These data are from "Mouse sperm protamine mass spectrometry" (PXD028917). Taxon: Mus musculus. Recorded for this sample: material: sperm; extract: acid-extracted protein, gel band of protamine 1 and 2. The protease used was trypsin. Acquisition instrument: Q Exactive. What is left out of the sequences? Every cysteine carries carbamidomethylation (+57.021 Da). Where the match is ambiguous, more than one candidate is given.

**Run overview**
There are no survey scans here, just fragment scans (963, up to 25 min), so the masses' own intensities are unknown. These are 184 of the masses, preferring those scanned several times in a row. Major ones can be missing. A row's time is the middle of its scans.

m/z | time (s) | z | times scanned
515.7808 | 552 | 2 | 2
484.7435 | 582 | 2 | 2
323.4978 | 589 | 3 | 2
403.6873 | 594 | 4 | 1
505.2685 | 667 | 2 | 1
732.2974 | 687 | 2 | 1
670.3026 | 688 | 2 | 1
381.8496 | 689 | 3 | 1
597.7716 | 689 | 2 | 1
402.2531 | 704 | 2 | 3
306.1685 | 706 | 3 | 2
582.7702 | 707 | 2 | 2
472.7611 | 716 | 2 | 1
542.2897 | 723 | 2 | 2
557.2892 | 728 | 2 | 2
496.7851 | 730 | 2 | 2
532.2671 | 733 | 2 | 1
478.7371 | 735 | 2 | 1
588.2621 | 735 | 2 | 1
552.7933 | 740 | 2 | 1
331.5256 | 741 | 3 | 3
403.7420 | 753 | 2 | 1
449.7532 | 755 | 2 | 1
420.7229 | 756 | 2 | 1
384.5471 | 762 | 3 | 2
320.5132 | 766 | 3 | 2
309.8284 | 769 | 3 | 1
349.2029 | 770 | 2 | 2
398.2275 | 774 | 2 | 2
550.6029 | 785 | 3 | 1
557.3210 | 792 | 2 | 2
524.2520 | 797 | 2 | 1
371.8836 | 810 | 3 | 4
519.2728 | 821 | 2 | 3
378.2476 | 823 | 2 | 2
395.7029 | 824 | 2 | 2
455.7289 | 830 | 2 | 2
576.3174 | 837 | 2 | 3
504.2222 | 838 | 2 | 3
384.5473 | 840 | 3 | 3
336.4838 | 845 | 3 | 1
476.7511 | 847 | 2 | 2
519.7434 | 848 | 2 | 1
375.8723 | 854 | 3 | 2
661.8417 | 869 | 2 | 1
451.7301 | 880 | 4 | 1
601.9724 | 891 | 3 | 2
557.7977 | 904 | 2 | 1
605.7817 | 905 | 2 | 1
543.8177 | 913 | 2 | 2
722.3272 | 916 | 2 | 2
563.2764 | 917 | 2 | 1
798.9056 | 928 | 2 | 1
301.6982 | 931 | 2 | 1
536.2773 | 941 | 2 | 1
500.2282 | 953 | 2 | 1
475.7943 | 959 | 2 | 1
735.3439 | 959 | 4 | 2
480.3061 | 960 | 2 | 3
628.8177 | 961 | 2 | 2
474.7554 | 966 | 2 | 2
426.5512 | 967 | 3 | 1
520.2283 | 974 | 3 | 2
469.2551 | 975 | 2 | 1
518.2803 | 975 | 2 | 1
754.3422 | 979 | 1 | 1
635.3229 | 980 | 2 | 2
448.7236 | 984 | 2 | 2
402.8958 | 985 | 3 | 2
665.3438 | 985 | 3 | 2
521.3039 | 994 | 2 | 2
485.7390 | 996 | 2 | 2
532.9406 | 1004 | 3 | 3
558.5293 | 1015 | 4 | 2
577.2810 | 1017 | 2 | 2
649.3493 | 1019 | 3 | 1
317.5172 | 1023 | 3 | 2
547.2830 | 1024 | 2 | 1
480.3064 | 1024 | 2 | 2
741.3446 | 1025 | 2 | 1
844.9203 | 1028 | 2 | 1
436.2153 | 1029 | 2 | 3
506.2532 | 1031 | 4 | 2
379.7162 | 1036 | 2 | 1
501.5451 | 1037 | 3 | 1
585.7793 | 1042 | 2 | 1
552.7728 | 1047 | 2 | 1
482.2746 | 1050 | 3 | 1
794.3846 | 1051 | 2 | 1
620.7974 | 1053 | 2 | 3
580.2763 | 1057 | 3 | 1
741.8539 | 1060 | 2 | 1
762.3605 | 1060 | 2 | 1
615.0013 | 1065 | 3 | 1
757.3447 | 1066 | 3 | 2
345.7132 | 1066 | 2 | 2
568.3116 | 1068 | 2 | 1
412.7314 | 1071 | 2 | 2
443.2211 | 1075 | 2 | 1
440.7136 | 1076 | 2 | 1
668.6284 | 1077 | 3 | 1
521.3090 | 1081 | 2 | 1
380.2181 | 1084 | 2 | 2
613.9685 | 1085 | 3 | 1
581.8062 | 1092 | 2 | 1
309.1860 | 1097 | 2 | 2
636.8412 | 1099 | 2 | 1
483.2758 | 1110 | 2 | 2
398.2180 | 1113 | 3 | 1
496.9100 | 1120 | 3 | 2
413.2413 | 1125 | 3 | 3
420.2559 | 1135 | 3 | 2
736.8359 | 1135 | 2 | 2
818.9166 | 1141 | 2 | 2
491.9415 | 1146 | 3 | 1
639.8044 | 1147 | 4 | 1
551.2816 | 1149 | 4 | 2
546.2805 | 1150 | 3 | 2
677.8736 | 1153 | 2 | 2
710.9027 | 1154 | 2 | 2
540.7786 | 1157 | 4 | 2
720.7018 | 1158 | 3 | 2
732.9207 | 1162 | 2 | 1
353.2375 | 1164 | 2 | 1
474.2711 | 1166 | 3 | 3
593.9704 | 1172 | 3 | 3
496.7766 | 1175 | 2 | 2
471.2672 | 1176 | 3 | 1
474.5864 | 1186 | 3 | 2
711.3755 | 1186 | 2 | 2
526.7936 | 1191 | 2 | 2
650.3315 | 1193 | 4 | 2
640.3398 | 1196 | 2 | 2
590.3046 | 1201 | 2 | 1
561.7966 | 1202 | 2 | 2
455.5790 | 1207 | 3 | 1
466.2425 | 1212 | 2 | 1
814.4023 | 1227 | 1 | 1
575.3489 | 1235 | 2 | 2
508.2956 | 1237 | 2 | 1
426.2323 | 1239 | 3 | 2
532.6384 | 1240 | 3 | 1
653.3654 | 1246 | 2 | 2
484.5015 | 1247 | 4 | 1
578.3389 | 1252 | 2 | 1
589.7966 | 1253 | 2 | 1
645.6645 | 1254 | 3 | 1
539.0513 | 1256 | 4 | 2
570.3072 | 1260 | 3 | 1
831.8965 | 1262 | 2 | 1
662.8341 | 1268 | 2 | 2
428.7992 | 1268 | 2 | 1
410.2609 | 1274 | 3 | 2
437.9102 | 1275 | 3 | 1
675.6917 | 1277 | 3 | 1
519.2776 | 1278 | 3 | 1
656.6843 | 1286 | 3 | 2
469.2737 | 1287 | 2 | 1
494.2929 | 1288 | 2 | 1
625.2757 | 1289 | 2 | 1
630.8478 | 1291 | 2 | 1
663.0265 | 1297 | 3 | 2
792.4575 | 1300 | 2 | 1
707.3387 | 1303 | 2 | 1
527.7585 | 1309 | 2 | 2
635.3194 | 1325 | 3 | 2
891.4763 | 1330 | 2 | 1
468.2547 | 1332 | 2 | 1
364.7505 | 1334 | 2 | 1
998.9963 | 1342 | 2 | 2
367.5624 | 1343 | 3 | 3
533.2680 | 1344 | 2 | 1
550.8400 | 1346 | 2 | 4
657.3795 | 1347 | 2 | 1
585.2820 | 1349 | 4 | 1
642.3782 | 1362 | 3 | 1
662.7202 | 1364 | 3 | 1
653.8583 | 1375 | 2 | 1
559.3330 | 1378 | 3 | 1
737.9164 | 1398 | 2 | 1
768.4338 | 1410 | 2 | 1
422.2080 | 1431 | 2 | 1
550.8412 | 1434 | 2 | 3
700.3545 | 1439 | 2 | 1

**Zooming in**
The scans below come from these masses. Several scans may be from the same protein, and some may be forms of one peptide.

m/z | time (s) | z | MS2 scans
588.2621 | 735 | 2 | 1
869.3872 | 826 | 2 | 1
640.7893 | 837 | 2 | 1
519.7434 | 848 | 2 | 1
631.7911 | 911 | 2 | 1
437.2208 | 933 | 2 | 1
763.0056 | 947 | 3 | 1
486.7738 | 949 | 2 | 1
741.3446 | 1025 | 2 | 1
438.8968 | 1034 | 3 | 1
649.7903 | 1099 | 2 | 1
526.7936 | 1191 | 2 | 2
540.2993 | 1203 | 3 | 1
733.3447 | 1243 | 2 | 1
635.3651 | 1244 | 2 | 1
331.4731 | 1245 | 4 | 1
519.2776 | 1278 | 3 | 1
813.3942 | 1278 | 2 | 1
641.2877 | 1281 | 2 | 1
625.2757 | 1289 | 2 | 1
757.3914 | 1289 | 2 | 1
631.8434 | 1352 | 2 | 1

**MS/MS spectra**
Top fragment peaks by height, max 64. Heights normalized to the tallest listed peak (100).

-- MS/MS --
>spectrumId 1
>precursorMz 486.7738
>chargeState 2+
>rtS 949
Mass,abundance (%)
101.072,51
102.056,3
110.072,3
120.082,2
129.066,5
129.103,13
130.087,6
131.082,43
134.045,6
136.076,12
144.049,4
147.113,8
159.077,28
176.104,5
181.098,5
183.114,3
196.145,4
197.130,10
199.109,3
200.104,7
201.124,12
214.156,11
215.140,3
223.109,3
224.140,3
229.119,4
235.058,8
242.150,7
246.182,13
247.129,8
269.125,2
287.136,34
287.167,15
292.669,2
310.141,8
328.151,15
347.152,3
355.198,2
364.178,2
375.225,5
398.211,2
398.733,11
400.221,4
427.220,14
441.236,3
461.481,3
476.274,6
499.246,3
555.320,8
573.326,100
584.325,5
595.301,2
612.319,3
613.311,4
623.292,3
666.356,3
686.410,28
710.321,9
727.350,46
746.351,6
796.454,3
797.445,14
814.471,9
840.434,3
Labelled peaks:
147.113,y1
246.182,y2
375.225,y3
476.274,y4
573.326,y5
287.167,y5^2
686.410,y6
814.471,y7
159.077,b2
287.136,b3
400.221,b4
129.103,y1-H2O
130.087,y1-NH3
555.320,y5-H2O
796.454,y7-H2O
797.445,y7-NH3
398.733,y7-H2O^2
269.125,b3-H2O
131.082,a2
181.098,int PT-H2O
199.109,int PT
200.104,int AQ
201.124,int EV-CO
214.156,int QI-CO
229.119,int EV
242.150,int QI
310.141,int PTE-H2O
328.151,int PTE
427.220,int PTEV
441.236,int IPTE
101.072,immonium Q
102.056,immonium E
Potential peptides:
- SAQIPTEVK (99%)

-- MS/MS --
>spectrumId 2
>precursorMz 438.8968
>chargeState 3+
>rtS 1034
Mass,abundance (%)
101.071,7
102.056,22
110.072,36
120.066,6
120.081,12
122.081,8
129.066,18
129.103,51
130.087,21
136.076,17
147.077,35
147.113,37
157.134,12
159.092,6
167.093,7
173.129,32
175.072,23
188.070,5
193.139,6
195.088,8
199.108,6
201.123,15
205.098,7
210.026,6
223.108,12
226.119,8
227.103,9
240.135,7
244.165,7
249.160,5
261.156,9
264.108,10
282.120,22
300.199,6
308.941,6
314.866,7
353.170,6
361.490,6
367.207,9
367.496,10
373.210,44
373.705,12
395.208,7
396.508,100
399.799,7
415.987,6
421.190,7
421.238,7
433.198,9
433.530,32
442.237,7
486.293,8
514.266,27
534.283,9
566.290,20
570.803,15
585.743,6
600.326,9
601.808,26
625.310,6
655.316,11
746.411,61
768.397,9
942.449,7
Labelled peaks:
147.113,y1
373.210,y3
486.293,y4
746.411,y6
373.705,y6^2
442.237,y7^2
514.266,y9^2
570.803,y10^2
175.072,b2
129.103,y1-H2O
130.087,y1-NH3
147.077,a2
264.108,int SGH-H2O
282.120,int SGH
102.056,immonium E
110.072,immonium H
136.076,immonium Y
Potential peptides:
- SSISGHPYLPEK (99%)

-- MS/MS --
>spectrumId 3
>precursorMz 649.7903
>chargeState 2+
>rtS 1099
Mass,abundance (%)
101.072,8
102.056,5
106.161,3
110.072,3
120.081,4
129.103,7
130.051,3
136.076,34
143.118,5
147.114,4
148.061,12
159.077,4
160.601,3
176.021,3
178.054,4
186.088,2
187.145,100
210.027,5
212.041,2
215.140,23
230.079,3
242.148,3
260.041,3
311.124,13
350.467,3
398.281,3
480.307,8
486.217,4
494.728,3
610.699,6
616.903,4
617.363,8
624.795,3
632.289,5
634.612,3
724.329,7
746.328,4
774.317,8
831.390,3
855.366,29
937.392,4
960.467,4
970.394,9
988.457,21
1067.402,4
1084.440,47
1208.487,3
Labelled peaks:
148.061,y1
311.124,y2
724.329,y5
855.366,y6
970.394,y7
1084.440,y8
215.140,b2
988.457,b8
494.728,b8^2
130.051,y1-H2O
1067.402,y8-NH3
486.217,b8-NH3^2
187.145,a2
230.079,int ND
101.072,immonium Q
102.056,immonium E
136.076,immonium Y
Potential peptides:
- TLNDMRQEYE (99%)

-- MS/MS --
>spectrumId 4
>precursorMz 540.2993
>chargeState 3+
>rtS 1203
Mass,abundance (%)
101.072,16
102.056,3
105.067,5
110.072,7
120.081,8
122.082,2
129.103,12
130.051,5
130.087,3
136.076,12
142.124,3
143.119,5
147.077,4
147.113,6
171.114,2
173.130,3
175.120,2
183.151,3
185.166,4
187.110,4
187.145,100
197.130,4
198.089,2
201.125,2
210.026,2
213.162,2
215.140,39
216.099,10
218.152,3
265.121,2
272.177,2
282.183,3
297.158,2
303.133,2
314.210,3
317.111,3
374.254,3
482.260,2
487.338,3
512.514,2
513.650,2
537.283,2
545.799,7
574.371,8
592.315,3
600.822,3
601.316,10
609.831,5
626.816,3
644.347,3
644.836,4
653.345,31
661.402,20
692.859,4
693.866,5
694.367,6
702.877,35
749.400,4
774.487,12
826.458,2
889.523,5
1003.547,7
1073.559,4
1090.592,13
Labelled peaks:
147.113,y1
218.152,y2
374.254,y3
487.338,y4
574.371,y5
661.402,y6
774.487,y7
889.523,y8
1003.547,y9
1090.592,y10
545.799,y10^2
609.831,y11^2
653.345,y12^2
702.877,y13^2
215.140,b2
314.210,b3
129.103,y1-H2O
130.087,y1-NH3
201.125,y2-NH3
1073.559,y10-NH3
537.283,y10-NH3^2
600.822,y11-H2O^2
601.316,y11-NH3^2
644.347,y12-H2O^2
644.836,y12-NH3^2
693.866,y13-H2O^2
694.367,y13-NH3^2
197.130,b2-H2O
692.859,b13-NH3^2
187.145,a2
185.166,int LV-CO
187.110,int VS
198.089,int SQ-H2O
213.162,int LV
216.099,int SQ
303.133,int SQS
317.111,int SND
101.072,immonium Q
Potential peptides:
- TLVSQSNDLSSLRAK (99%)

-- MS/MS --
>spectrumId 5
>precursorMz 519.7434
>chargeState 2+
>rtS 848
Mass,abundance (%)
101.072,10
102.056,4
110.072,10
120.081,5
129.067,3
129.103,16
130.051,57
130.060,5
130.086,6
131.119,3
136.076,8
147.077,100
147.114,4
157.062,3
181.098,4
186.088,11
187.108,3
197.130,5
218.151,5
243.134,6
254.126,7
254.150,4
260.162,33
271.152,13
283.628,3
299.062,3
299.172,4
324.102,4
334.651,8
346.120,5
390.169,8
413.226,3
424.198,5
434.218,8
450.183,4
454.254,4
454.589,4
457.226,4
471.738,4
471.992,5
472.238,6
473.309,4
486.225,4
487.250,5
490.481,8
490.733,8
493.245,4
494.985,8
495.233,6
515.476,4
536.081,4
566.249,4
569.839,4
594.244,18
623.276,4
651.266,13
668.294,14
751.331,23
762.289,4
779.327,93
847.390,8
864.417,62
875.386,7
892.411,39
Labelled peaks:
147.077,y1
260.162,y2
271.152,b2
434.218,b3
594.244,b4
651.266,b5
779.327,b6
390.169,b6^2
892.411,b7
129.067,y1-H2O
130.051,y1-NH3
243.134,y2-NH3
254.126,b2-NH3
875.386,b7-NH3
566.249,a4
623.276,a5
751.331,a6
864.417,a7
186.088,int GQ
299.172,int GQL
324.102,int YC
346.120,int CGQ
101.072,immonium Q
136.076,immonium Y
Potential peptides:
- NRYCGQLQ (99%)

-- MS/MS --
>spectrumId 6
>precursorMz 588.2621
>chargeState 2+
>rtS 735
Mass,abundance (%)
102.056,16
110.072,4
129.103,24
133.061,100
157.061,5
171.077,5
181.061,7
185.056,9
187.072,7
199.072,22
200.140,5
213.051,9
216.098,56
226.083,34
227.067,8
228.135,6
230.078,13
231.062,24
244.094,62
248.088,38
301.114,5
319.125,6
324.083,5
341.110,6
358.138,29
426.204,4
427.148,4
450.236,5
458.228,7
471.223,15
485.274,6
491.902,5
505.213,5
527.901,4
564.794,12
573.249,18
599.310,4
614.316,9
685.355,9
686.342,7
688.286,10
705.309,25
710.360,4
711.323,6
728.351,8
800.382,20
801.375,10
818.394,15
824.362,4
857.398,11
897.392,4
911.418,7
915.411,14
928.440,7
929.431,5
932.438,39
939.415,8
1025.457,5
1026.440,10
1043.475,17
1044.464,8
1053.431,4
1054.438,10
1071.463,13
Labelled peaks:
133.061,y1
248.088,y2
319.125,y3
705.309,y6
818.394,y7
932.438,y8
244.094,b2
358.138,b3
471.223,b4
599.310,b5
728.351,b6
857.398,b7
928.440,b8
1043.475,b9
230.078,y2-H2O
231.062,y2-NH3
301.114,y3-H2O
688.286,y6-NH3
800.382,y7-H2O
801.375,y7-NH3
915.411,y8-NH3
1044.464,y9-NH3
226.083,b2-H2O
227.067,b2-NH3
341.110,b3-NH3
710.360,b6-H2O
911.418,b8-NH3
1025.457,b9-H2O
1026.440,b9-NH3
216.098,a2
187.072,int AD
200.140,int NL-CO
228.135,int NL
458.228,int KEEA
485.274,int ENLK
102.056,immonium E
Potential peptides:
- NENLKEEADN (99%)

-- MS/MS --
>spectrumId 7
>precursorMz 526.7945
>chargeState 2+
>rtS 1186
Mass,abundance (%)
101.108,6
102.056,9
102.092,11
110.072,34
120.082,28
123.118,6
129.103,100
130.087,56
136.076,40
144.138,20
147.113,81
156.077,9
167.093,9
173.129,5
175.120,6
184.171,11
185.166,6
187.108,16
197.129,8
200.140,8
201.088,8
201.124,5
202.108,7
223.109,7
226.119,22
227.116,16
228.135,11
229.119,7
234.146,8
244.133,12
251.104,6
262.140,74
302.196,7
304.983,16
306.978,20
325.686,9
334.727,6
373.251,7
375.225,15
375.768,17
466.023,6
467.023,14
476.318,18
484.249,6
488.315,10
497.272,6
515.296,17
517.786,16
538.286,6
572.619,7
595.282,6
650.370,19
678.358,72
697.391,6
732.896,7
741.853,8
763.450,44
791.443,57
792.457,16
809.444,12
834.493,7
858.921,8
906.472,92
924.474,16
Labelled peaks:
147.113,y1
262.140,y2
375.225,y3
538.286,y4
809.444,y7
515.296,b5
678.358,b6
791.443,b7
906.472,b8
129.103,y1-H2O
130.087,y1-NH3
244.133,y2-H2O
227.116,b2-NH3
763.450,a7
517.786,prec-H2O^2
201.124,int LD-CO
223.109,int SY-CO
229.119,int LD
251.104,int SY
101.108,immonium K
136.076,immonium Y
Potential peptides:
- SRLASYLDK (99%)

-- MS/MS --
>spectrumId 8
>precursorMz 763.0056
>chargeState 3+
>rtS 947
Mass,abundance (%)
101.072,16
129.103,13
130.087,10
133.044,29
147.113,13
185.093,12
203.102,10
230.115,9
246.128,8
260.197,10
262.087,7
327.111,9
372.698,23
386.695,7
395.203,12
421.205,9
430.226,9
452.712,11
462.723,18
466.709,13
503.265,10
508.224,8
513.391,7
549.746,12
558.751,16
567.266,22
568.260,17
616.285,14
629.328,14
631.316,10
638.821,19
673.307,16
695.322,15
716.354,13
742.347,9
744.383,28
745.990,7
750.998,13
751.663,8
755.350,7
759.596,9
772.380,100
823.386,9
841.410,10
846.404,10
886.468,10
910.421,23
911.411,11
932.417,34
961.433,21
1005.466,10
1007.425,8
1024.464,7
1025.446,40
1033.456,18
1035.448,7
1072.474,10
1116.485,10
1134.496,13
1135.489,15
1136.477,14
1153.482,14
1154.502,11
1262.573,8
Labelled peaks:
147.113,y1
260.197,y2
567.266,y4
695.322,y5
823.386,y6
910.421,y7
1025.446,y8
1153.482,y9
430.226,b3
616.285,b5
673.307,b6
772.380,b7
386.695,b7^2
932.417,b8
466.709,b8^2
1033.456,b9
1134.496,b10
1262.573,b11
129.103,y1-H2O
130.087,y1-NH3
503.265,y4-CH4SO
1135.489,y9-H2O
1136.477,y9-NH3
755.350,b7-NH3
508.224,b9-H2O^2
1116.485,b10-H2O
558.751,b10-H2O^2
133.044,a1
246.128,a2
744.383,a7
1005.466,a9
185.093,int TT-H2O
203.102,int TT
230.115,int TQ
262.087,int CT
101.072,immonium Q
Potential peptides:
- CLRGEGVCTTQN[Deamidated]SQQCM[Oxidation]LK (90%)

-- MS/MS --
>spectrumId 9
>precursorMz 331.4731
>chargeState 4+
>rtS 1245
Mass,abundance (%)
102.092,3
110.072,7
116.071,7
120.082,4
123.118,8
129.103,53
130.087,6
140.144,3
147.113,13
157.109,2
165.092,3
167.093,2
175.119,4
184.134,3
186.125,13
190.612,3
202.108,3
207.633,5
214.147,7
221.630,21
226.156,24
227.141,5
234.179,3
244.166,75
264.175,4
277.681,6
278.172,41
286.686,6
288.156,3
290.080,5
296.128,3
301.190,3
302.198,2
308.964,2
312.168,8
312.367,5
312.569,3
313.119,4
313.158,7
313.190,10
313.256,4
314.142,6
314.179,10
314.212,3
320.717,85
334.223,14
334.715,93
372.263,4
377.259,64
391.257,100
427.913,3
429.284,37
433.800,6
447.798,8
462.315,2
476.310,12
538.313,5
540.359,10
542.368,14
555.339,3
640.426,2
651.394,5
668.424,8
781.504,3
Labelled peaks:
147.113,y1
244.166,y2
372.263,y3
429.284,y4
542.368,y5
157.109,b2^2
221.630,b3^2
555.339,b4
278.172,b4^2
668.424,b5
334.715,b5^2
781.504,b6
391.257,b6^2
447.798,b7^2
476.310,b8^2
540.359,b9^2
129.103,y1-H2O
130.087,y1-NH3
226.156,y2-H2O
227.141,y2-NH3
538.313,b4-NH3
651.394,b5-NH3
640.426,a5
186.125,int GK
Potential peptides:
- RRELILLGKPK (99%)

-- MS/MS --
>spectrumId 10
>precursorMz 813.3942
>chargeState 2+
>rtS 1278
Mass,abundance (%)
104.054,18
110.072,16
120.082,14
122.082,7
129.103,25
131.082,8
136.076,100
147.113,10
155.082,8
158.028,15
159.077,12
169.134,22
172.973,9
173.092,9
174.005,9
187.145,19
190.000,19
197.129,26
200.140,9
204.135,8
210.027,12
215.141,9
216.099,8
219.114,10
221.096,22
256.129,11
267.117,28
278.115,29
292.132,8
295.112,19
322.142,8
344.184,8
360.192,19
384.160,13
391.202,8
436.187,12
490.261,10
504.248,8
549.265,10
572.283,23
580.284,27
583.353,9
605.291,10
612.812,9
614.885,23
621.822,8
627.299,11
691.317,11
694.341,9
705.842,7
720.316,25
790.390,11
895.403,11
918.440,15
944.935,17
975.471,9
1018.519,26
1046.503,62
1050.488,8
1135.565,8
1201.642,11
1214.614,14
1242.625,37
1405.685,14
Labelled peaks:
221.096,y2
384.160,y3
580.284,y5
691.317,b6
790.390,b7
918.440,b9
975.471,b10
1046.503,b11
572.283,b12^2
1242.625,b13
621.822,b13^2
1405.685,b14
612.812,b13-H2O^2
694.341,b14-H2O^2
360.192,int PVY
104.054,immonium M
136.076,immonium Y
Potential peptides:
- GNYAERVGAGAPVYMA (99%)

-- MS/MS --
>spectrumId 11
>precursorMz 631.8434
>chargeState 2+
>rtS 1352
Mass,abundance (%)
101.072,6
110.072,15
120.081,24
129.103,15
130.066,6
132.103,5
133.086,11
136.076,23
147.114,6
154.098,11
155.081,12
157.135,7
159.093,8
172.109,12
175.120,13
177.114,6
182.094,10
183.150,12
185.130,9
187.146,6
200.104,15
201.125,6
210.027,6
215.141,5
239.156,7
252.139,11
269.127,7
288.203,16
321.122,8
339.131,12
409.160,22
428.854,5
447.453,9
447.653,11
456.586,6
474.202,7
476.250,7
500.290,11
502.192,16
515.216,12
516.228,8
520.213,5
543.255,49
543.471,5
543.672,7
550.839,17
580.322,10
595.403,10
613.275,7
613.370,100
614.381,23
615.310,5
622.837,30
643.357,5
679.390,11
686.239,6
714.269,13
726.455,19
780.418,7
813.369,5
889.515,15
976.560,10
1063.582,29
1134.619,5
Labelled peaks:
132.103,y1
288.203,y2
613.370,y5
726.455,y6
889.515,y7
976.560,y8
1063.582,y9
1134.619,y10
200.104,b2
182.094,b2-H2O
269.127,b3-H2O
520.213,b5-NH3
101.072,a1
172.109,a2
622.837,prec-H2O^2
136.076,immonium Y
Potential peptides:
- QASSYIPLDRL (99%)

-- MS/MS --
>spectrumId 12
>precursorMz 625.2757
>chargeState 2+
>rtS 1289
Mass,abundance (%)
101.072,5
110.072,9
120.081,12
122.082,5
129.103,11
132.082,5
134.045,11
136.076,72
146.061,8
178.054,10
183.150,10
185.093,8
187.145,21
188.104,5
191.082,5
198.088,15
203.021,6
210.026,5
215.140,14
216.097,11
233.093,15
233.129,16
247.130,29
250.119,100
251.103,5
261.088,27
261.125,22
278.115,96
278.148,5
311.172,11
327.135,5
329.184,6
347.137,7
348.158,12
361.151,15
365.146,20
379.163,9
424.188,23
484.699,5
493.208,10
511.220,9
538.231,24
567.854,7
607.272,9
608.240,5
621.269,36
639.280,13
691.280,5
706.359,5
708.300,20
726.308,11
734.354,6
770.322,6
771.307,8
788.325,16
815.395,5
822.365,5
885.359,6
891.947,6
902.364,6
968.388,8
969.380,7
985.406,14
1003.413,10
Labelled peaks:
134.045,y1
247.130,y2
278.115,b2
365.146,b3
788.325,b6
902.364,b7
1003.413,b8
607.272,y5-H2O
261.088,b2-NH3
347.137,b3-H2O
608.240,b5-NH3
770.322,b6-H2O
771.307,b6-NH3
985.406,b8-H2O
250.119,a2
185.093,int SP
187.145,int TI-CO
188.104,int NT-CO
198.088,int NT-H2O
215.140,int TI
216.097,int NT
233.093,int YS-H2O
233.129,int PY-CO
251.103,int YS
261.125,int PY
311.172,int NTI-H2O
327.135,int YY
329.184,int NTI
348.158,int YSP
361.151,int YNT-H2O
379.163,int YNT
424.188,int PYY
511.220,int YSPY
538.231,int PYYN
639.280,int PYYNT
136.076,immonium Y
Potential peptides:
- NYSPYYNTID (99%)

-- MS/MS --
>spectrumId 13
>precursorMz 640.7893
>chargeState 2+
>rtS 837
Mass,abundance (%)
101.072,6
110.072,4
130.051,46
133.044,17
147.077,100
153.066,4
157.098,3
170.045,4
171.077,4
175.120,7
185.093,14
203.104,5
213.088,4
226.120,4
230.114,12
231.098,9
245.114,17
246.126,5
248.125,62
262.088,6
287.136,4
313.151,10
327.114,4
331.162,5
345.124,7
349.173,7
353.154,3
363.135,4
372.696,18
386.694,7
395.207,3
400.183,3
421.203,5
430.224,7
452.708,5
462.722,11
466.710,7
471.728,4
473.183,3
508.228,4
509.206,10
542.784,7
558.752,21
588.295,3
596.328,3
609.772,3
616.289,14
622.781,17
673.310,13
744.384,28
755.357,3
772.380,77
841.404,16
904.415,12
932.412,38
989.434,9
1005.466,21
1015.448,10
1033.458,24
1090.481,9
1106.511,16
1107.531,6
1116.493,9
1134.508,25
Against scan 8, this peptide measures about 1006.43 Da lighter. Shared peaks include that scan's b5, b6, b7, b7^2, b8, b8^2, b9 and b10.
Labelled peaks:
147.077,y1
248.125,y2
349.173,y3
509.206,y4
430.224,b3
616.289,b5
673.310,b6
772.380,b7
386.694,b7^2
932.412,b8
466.710,b8^2
1033.458,b9
1134.508,b10
130.051,y1-NH3
230.114,y2-H2O
231.098,y2-NH3
331.162,y3-H2O
755.357,b7-NH3
1015.448,b9-H2O
508.228,b9-H2O^2
1116.493,b10-H2O
558.752,b10-H2O^2
133.044,a1
246.126,a2
588.295,a5
744.384,a7
904.415,a8
1005.466,a9
1106.511,a10
157.098,int GV
185.093,int TT-H2O
203.104,int TT
262.088,int CT
345.124,int CTT-H2O
363.135,int CTT
101.072,immonium Q
Potential peptides:
- CLRGEGVCTTQ (99%)

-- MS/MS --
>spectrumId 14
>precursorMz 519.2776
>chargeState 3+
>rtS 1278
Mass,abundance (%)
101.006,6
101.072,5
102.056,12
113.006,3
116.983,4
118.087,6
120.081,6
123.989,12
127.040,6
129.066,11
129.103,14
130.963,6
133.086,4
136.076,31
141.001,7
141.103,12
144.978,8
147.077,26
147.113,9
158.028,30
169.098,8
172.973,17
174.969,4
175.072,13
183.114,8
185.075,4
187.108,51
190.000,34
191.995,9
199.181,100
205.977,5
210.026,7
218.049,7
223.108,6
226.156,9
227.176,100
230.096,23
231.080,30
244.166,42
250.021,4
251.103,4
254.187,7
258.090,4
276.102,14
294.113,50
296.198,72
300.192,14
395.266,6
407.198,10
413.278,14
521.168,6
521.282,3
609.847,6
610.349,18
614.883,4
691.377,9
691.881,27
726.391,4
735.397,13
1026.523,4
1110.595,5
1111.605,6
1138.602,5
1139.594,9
Labelled peaks:
147.113,y1
244.166,y2
609.847,y10^2
691.377,y11^2
175.072,b2
129.103,y1-H2O
226.156,y2-H2O
147.077,a2
101.072,immonium Q
102.056,immonium E
120.081,immonium F
136.076,immonium Y
Potential peptides:
- SSYLRFSTEQLPK (65%)

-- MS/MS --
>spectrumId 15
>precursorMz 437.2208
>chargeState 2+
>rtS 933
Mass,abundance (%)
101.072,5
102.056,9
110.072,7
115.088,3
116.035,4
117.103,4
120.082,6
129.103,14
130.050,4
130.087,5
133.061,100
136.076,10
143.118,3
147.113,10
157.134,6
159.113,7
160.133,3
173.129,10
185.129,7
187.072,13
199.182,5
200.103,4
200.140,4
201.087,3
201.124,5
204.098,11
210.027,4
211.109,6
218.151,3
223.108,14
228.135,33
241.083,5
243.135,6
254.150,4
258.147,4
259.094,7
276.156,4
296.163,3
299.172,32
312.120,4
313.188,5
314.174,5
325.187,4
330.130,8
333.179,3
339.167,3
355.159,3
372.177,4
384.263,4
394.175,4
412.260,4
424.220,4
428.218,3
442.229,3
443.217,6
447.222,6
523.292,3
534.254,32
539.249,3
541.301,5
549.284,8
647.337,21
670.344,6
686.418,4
Labelled peaks:
133.061,y1
204.098,y2
228.135,b2
299.172,b3
412.260,b4
541.301,b5
670.344,b6
116.035,y1-NH3
187.072,y2-NH3
211.109,b2-NH3
523.292,b5-H2O
200.140,a2
384.263,a4
428.218,prec-H2O^2
157.134,int AL-CO
185.129,int AL
200.103,int QA
201.087,int EA
241.083,int EE-H2O
243.135,int LE
259.094,int EE
296.163,int ALE-H2O
312.120,int EEA-H2O
313.188,int QAL
314.174,int ALE
330.130,int EEA
372.177,int LEE
442.229,int QALE
443.217,int ALEE
101.072,immonium Q
102.056,immonium E
Potential peptides:
- VQALEEAN (99%)

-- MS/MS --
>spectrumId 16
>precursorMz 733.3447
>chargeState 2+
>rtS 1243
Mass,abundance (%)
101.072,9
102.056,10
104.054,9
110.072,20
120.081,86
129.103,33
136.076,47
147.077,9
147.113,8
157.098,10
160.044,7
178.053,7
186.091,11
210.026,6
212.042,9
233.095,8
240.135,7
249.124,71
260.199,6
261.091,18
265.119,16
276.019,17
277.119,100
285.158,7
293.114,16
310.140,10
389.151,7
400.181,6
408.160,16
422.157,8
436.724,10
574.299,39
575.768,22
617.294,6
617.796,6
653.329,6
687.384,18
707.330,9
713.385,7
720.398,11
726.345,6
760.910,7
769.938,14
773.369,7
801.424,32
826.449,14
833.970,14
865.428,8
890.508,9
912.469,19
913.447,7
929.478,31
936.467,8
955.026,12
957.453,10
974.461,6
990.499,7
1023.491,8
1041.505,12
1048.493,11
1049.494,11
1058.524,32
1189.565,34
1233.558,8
Labelled peaks:
574.299,y5
687.384,y6
801.424,y7
929.478,y8
1058.524,y9
1189.565,y10
277.119,b2
408.160,b3
1048.493,b8
1233.558,b10
617.294,b10^2
400.181,y4-H2O
912.469,y8-NH3
1041.505,y9-NH3
249.124,a2
129.103,int GV-CO
157.098,int GV
233.095,int EM-CO
261.091,int EM
285.158,int QGV
389.151,int MEQ
101.072,immonium Q
102.056,immonium E
104.054,immonium M
120.081,immonium F
617.796,b10^2+i
1049.494,b8+i
Potential peptides:
- FEMEQNLRQGVD (99%)

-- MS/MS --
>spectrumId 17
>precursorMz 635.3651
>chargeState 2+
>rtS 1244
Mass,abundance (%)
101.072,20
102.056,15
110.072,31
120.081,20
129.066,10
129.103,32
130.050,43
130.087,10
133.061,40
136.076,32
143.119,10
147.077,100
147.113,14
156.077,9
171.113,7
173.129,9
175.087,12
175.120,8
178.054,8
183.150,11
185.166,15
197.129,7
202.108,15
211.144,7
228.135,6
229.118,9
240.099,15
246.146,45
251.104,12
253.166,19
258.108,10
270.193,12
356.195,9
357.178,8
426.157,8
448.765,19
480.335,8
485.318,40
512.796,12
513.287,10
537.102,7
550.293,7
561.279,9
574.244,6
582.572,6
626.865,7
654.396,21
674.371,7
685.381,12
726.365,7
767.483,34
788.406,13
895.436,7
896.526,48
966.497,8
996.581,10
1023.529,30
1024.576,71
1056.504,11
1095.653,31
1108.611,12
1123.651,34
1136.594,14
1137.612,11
Labelled peaks:
147.077,y1
246.146,y2
270.193,b2
480.335,b4
654.396,b6
767.483,b7
896.526,b8
448.765,b8^2
1024.576,b9
512.796,b9^2
1123.651,b10
129.066,y1-H2O
130.050,y1-NH3
228.135,y2-H2O
229.118,y2-NH3
356.195,y3-H2O
357.178,y3-NH3
253.166,b2-NH3
996.581,a9
1095.653,a10
183.150,int PI-CO
211.144,int PI
240.099,int EQ-H2O
258.108,int EQ
101.072,immonium Q
102.056,immonium E
Potential peptides:
- IRPISSIEQVQ (99%)

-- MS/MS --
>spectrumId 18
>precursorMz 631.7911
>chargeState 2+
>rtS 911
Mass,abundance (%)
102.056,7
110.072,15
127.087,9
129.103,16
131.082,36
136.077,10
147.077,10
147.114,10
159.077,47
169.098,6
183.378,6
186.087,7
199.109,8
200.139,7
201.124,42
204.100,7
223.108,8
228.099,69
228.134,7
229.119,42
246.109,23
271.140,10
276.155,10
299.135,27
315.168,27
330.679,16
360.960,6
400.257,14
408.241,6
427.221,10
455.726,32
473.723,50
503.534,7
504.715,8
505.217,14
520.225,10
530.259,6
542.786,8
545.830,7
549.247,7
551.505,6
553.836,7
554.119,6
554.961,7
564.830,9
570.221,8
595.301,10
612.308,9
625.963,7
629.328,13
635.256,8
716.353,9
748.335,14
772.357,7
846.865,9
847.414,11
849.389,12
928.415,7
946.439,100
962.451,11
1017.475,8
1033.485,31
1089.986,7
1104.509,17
Labelled peaks:
147.114,y1
276.155,y2
520.225,y4
635.256,y5
748.335,y6
849.389,y7
946.439,y8
473.723,y8^2
1017.475,y9
1104.509,y10
159.077,b2
246.109,b3
129.103,y1-H2O
228.099,b3-H2O
299.135,b4-H2O
131.082,a2
169.098,int AP
199.109,int PT
201.124,int LD-CO
229.119,int LD
427.221,int PTLD
102.056,immonium E
Potential peptides:
- SASAPTLDDEEK (99%)

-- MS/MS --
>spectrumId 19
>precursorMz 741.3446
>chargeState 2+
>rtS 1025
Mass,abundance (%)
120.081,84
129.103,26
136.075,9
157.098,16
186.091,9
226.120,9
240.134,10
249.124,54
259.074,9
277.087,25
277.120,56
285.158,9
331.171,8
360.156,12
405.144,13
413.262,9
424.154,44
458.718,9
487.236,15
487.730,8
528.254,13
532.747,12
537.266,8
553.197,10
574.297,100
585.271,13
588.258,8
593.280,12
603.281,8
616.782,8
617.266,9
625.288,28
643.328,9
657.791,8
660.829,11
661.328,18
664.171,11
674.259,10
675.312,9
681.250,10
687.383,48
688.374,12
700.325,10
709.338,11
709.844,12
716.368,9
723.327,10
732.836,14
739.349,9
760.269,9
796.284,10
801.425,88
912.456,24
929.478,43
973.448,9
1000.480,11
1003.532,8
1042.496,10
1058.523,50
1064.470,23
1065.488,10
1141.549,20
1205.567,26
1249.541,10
Relative to scan 16, this peptide measures about 16.00 Da heavier. Shared peaks include that scan's b2, y5, y6, y7, y8 and y9. Moved by the same mass, divided by the ion's charge: that scan's b3 to 424.154, b8 to 1064.470, b10 to 1249.541, b10^2 to 625.288, y10 to 1205.567.
Labelled peaks:
574.297,y5
687.383,y6
801.425,y7
929.478,y8
1058.523,y9
1205.567,y10
603.281,y10^2
277.120,b2
424.154,b3
553.197,b4
681.250,b5
1064.470,b8
532.747,b8^2
1249.541,b10
625.288,b10^2
912.456,y8-NH3
360.156,b3-CH4SO
1000.480,b8-CH4SO
588.258,b9-NH3^2
616.782,b10-NH3^2
249.124,a2
709.338,prec-CH4SO^2
732.836,prec-NH3^2
129.103,int GV-CO
157.098,int GV
259.074,int EM[Oxidation]-H2O
277.087,int EM[Oxidation]
285.158,int QGV
405.144,int M[Oxidation]EQ
120.081,immonium F
709.844,prec-CH4SO^2+i
Potential peptides:
- FEM[Oxidation]EQNLRQGVD (99%)

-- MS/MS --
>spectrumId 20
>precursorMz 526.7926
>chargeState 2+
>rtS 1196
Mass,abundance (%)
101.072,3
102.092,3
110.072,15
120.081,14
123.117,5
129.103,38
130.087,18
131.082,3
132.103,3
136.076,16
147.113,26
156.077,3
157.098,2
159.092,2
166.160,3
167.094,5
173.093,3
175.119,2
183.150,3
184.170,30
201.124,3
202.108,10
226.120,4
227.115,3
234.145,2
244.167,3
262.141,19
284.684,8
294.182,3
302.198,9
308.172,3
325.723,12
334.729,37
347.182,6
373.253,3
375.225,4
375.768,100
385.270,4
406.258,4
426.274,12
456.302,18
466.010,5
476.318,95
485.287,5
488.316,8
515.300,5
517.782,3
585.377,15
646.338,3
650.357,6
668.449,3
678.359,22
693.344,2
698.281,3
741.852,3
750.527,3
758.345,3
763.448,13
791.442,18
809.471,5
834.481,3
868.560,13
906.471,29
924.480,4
Same precursor as scan 7 and at about the same time. Recurring here: that scan's b5, b6, b7, b8, y1, y2 and y3.
Labelled peaks:
147.113,y1
262.141,y2
375.225,y3
515.300,b5
678.359,b6
791.442,b7
906.471,b8
129.103,y1-H2O
130.087,y1-NH3
227.115,b2-NH3
763.448,a7
517.782,prec-H2O^2
136.076,immonium Y
Potential peptides:
- SRLASYLDK (95%)

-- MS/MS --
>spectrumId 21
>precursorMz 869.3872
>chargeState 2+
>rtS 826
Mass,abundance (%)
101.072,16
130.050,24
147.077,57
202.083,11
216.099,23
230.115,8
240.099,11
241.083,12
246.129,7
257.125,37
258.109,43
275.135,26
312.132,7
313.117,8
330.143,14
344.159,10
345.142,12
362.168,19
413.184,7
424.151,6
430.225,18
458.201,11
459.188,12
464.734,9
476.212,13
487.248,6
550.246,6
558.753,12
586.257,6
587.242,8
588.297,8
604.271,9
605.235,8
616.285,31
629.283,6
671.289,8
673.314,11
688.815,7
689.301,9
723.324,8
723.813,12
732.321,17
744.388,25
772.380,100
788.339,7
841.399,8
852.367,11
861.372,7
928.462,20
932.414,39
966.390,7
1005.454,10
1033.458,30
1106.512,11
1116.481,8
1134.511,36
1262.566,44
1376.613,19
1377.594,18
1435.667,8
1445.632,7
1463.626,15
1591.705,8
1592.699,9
Compared with scan 13, the neutral mass is about 457.20 Da heavier. The peaks in common include scan 13's b3, b5, b6, b7, b8, b9, b10 and y1. Shifted by that mass: that scan's y4 to 966.390 (y8 here).
Labelled peaks:
147.077,y1
275.135,y2
362.168,y3
476.212,y4
604.271,y5
966.390,y8
430.225,b3
487.248,b4
616.285,b5
673.314,b6
772.380,b7
932.414,b8
1033.458,b9
1134.511,b10
1262.566,b11
1376.613,b12
688.815,b12^2
1463.626,b13
732.321,b13^2
1591.705,b14
130.050,y1-NH3
257.125,y2-H2O
258.109,y2-NH3
344.159,y3-H2O
345.142,y3-NH3
458.201,y4-H2O
459.188,y4-NH3
586.257,y5-H2O
587.242,y5-NH3
1116.481,b10-H2O
558.753,b10-H2O^2
1445.632,b13-H2O
723.324,b13-H2O^2
723.813,b13-NH3^2
246.129,a2
588.297,a5
744.388,a7
1106.512,a10
202.083,int NS
216.099,int SQ
230.115,int TQ
312.132,int QNS-H2O
330.143,int QNS
101.072,immonium Q
1592.699,b14+i
Potential peptides:
- CLRGEGVCTTQNSQQ (99%)

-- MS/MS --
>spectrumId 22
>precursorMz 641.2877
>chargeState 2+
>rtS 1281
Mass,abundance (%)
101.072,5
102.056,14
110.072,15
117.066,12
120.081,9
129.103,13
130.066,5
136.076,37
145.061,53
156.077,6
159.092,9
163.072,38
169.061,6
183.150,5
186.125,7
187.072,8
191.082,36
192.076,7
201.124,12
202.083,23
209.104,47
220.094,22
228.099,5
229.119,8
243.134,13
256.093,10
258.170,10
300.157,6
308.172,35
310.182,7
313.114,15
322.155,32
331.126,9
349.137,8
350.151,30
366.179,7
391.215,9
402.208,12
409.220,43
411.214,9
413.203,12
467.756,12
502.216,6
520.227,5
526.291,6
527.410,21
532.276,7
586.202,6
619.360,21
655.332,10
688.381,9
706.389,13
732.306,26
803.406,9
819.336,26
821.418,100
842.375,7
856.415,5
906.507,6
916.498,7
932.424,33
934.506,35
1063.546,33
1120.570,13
Labelled peaks:
520.227,y4
732.306,y6
819.336,y7
932.424,y8
350.151,b2
129.103,y1-H2O
502.216,y4-H2O
322.155,a2
102.056,immonium E
136.076,immonium Y
159.092,immonium W
Potential peptides:
- YWLSPDEEDK (90%)

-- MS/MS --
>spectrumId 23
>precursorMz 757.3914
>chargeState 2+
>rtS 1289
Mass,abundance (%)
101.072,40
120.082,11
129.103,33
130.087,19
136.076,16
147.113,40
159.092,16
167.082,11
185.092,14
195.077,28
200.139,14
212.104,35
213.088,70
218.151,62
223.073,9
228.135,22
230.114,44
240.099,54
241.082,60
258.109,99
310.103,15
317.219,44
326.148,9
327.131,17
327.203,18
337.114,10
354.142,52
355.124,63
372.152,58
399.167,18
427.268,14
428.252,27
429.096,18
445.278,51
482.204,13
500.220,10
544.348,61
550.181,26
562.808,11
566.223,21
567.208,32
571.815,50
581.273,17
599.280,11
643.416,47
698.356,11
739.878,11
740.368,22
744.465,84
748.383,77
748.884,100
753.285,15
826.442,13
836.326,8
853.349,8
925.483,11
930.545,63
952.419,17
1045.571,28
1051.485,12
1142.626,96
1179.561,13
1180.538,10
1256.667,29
Labelled peaks:
147.113,y1
218.151,y2
317.219,y3
445.278,y4
544.348,y5
643.416,y6
744.465,y7
930.545,y8
1045.571,y9
1142.626,y10
571.815,y10^2
1256.667,y11
258.109,b2
372.152,b3
129.103,y1-H2O
130.087,y1-NH3
200.139,y2-H2O
427.268,y4-H2O
428.252,y4-NH3
562.808,y10-H2O^2
240.099,b2-H2O
241.082,b2-NH3
354.142,b3-H2O
355.124,b3-NH3
566.223,b5-H2O
567.208,b5-NH3
753.285,b6-NH3
853.349,b7-H2O
952.419,b8-H2O
1051.485,b9-H2O
1180.538,b10-NH3
101.072,a1
230.114,a2
748.383,prec-H2O^2
185.092,int PD-CO
212.104,int NP
213.088,int PD
228.135,int VQ
327.131,int NPD
327.203,int VVQ
399.167,int PDW
599.280,int PDWTV
698.356,int PDWTVV
159.092,immonium W
748.884,prec-H2O^2+i
Potential peptides:
- QENPDWTVVQVAK (99%)

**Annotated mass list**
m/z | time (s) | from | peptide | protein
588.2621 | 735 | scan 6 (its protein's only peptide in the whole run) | NENLKEEADN | Spa17 (rests on one peptide)
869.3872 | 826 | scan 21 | CLRGEGVCTTQNSQQ | Acrv1
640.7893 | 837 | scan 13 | CLRGEGVCTTQ | Acrv1
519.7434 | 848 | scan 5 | NRYCGQLQ | KRT9 of Homo sapiens (or a close relative), a contaminant
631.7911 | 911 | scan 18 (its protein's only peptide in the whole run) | SASAPTLDDEEK | Mzb1 (rests on one peptide)
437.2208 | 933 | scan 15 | VQALEEAN | KRT9 of Homo sapiens (or a close relative), a contaminant
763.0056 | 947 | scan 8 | CLRGEGVCTTQN[Deamidated]SQQCM[Oxidation]LK | Acrv1
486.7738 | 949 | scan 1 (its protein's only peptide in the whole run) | SAQIPTEVK | Fundc2b (rests on one peptide)
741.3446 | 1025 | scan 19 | FEM[Oxidation]EQNLRQGVD | KRT9 of Homo sapiens (or a close relative), a contaminant
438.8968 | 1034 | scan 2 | SSISGHPYLPEK | SPMIP6
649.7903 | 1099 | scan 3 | TLNDMRQEYE | KRT9 of Homo sapiens (or a close relative), a contaminant
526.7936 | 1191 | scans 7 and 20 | SRLASYLDK | KRT9 of Homo sapiens (or a close relative), a contaminant
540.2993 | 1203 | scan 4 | TLVSQSNDLSSLRAK | Spaca9
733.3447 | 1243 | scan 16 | FEMEQNLRQGVD | KRT9 of Homo sapiens (or a close relative), a contaminant
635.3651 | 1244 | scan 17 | IRPISSIEQVQ | Spaca9
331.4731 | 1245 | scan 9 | RRELILLGKPK | Tfam
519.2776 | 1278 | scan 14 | SSYLRFSTEQLPK (uncertain) | Tfam, if the peptide is right
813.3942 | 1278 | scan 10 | GNYAERVGAGAPVYMA | Hist2h2aa1 (or a close relative)
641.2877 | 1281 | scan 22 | YWLSPDEEDK | SPMIP6
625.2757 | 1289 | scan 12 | NYSPYYNTID | KRT9 of Homo sapiens (or a close relative), a contaminant
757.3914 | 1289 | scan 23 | QENPDWTVVQVAK | Hmgb4
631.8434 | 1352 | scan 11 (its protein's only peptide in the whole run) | QASSYIPLDRL | Mrpl58 (rests on one peptide)

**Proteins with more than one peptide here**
- Scans 2 and 22: 2 peptides of Sperm microtubule inner protein 6 (SPMIP6, Q2MH31). These scans cover residues 75-96 of its 260 residues.
- Scans 3, 5, 7, 12, 15, 16, 19 and 20: 6 peptides of Keratin, type I cytoskeletal 9 (KRT9, P35527, Homo sapiens), a common contaminant. These scans cover residues 162-178, 200-209, 243-254, 322-331 and 403-410 of its 623 residues.
- Scans 4 and 17: 2 peptides of Sperm acrosome-associated protein 9 (Spaca9, Q7TPM5). These scans cover residues 40-50 and 102-116 of its 168 residues.
- Scans 8, 13 and 21: 3 peptides of Acrosomal protein SP-10 (Acrv1, P50289). These scans cover residues 198-216 of its 261 residues.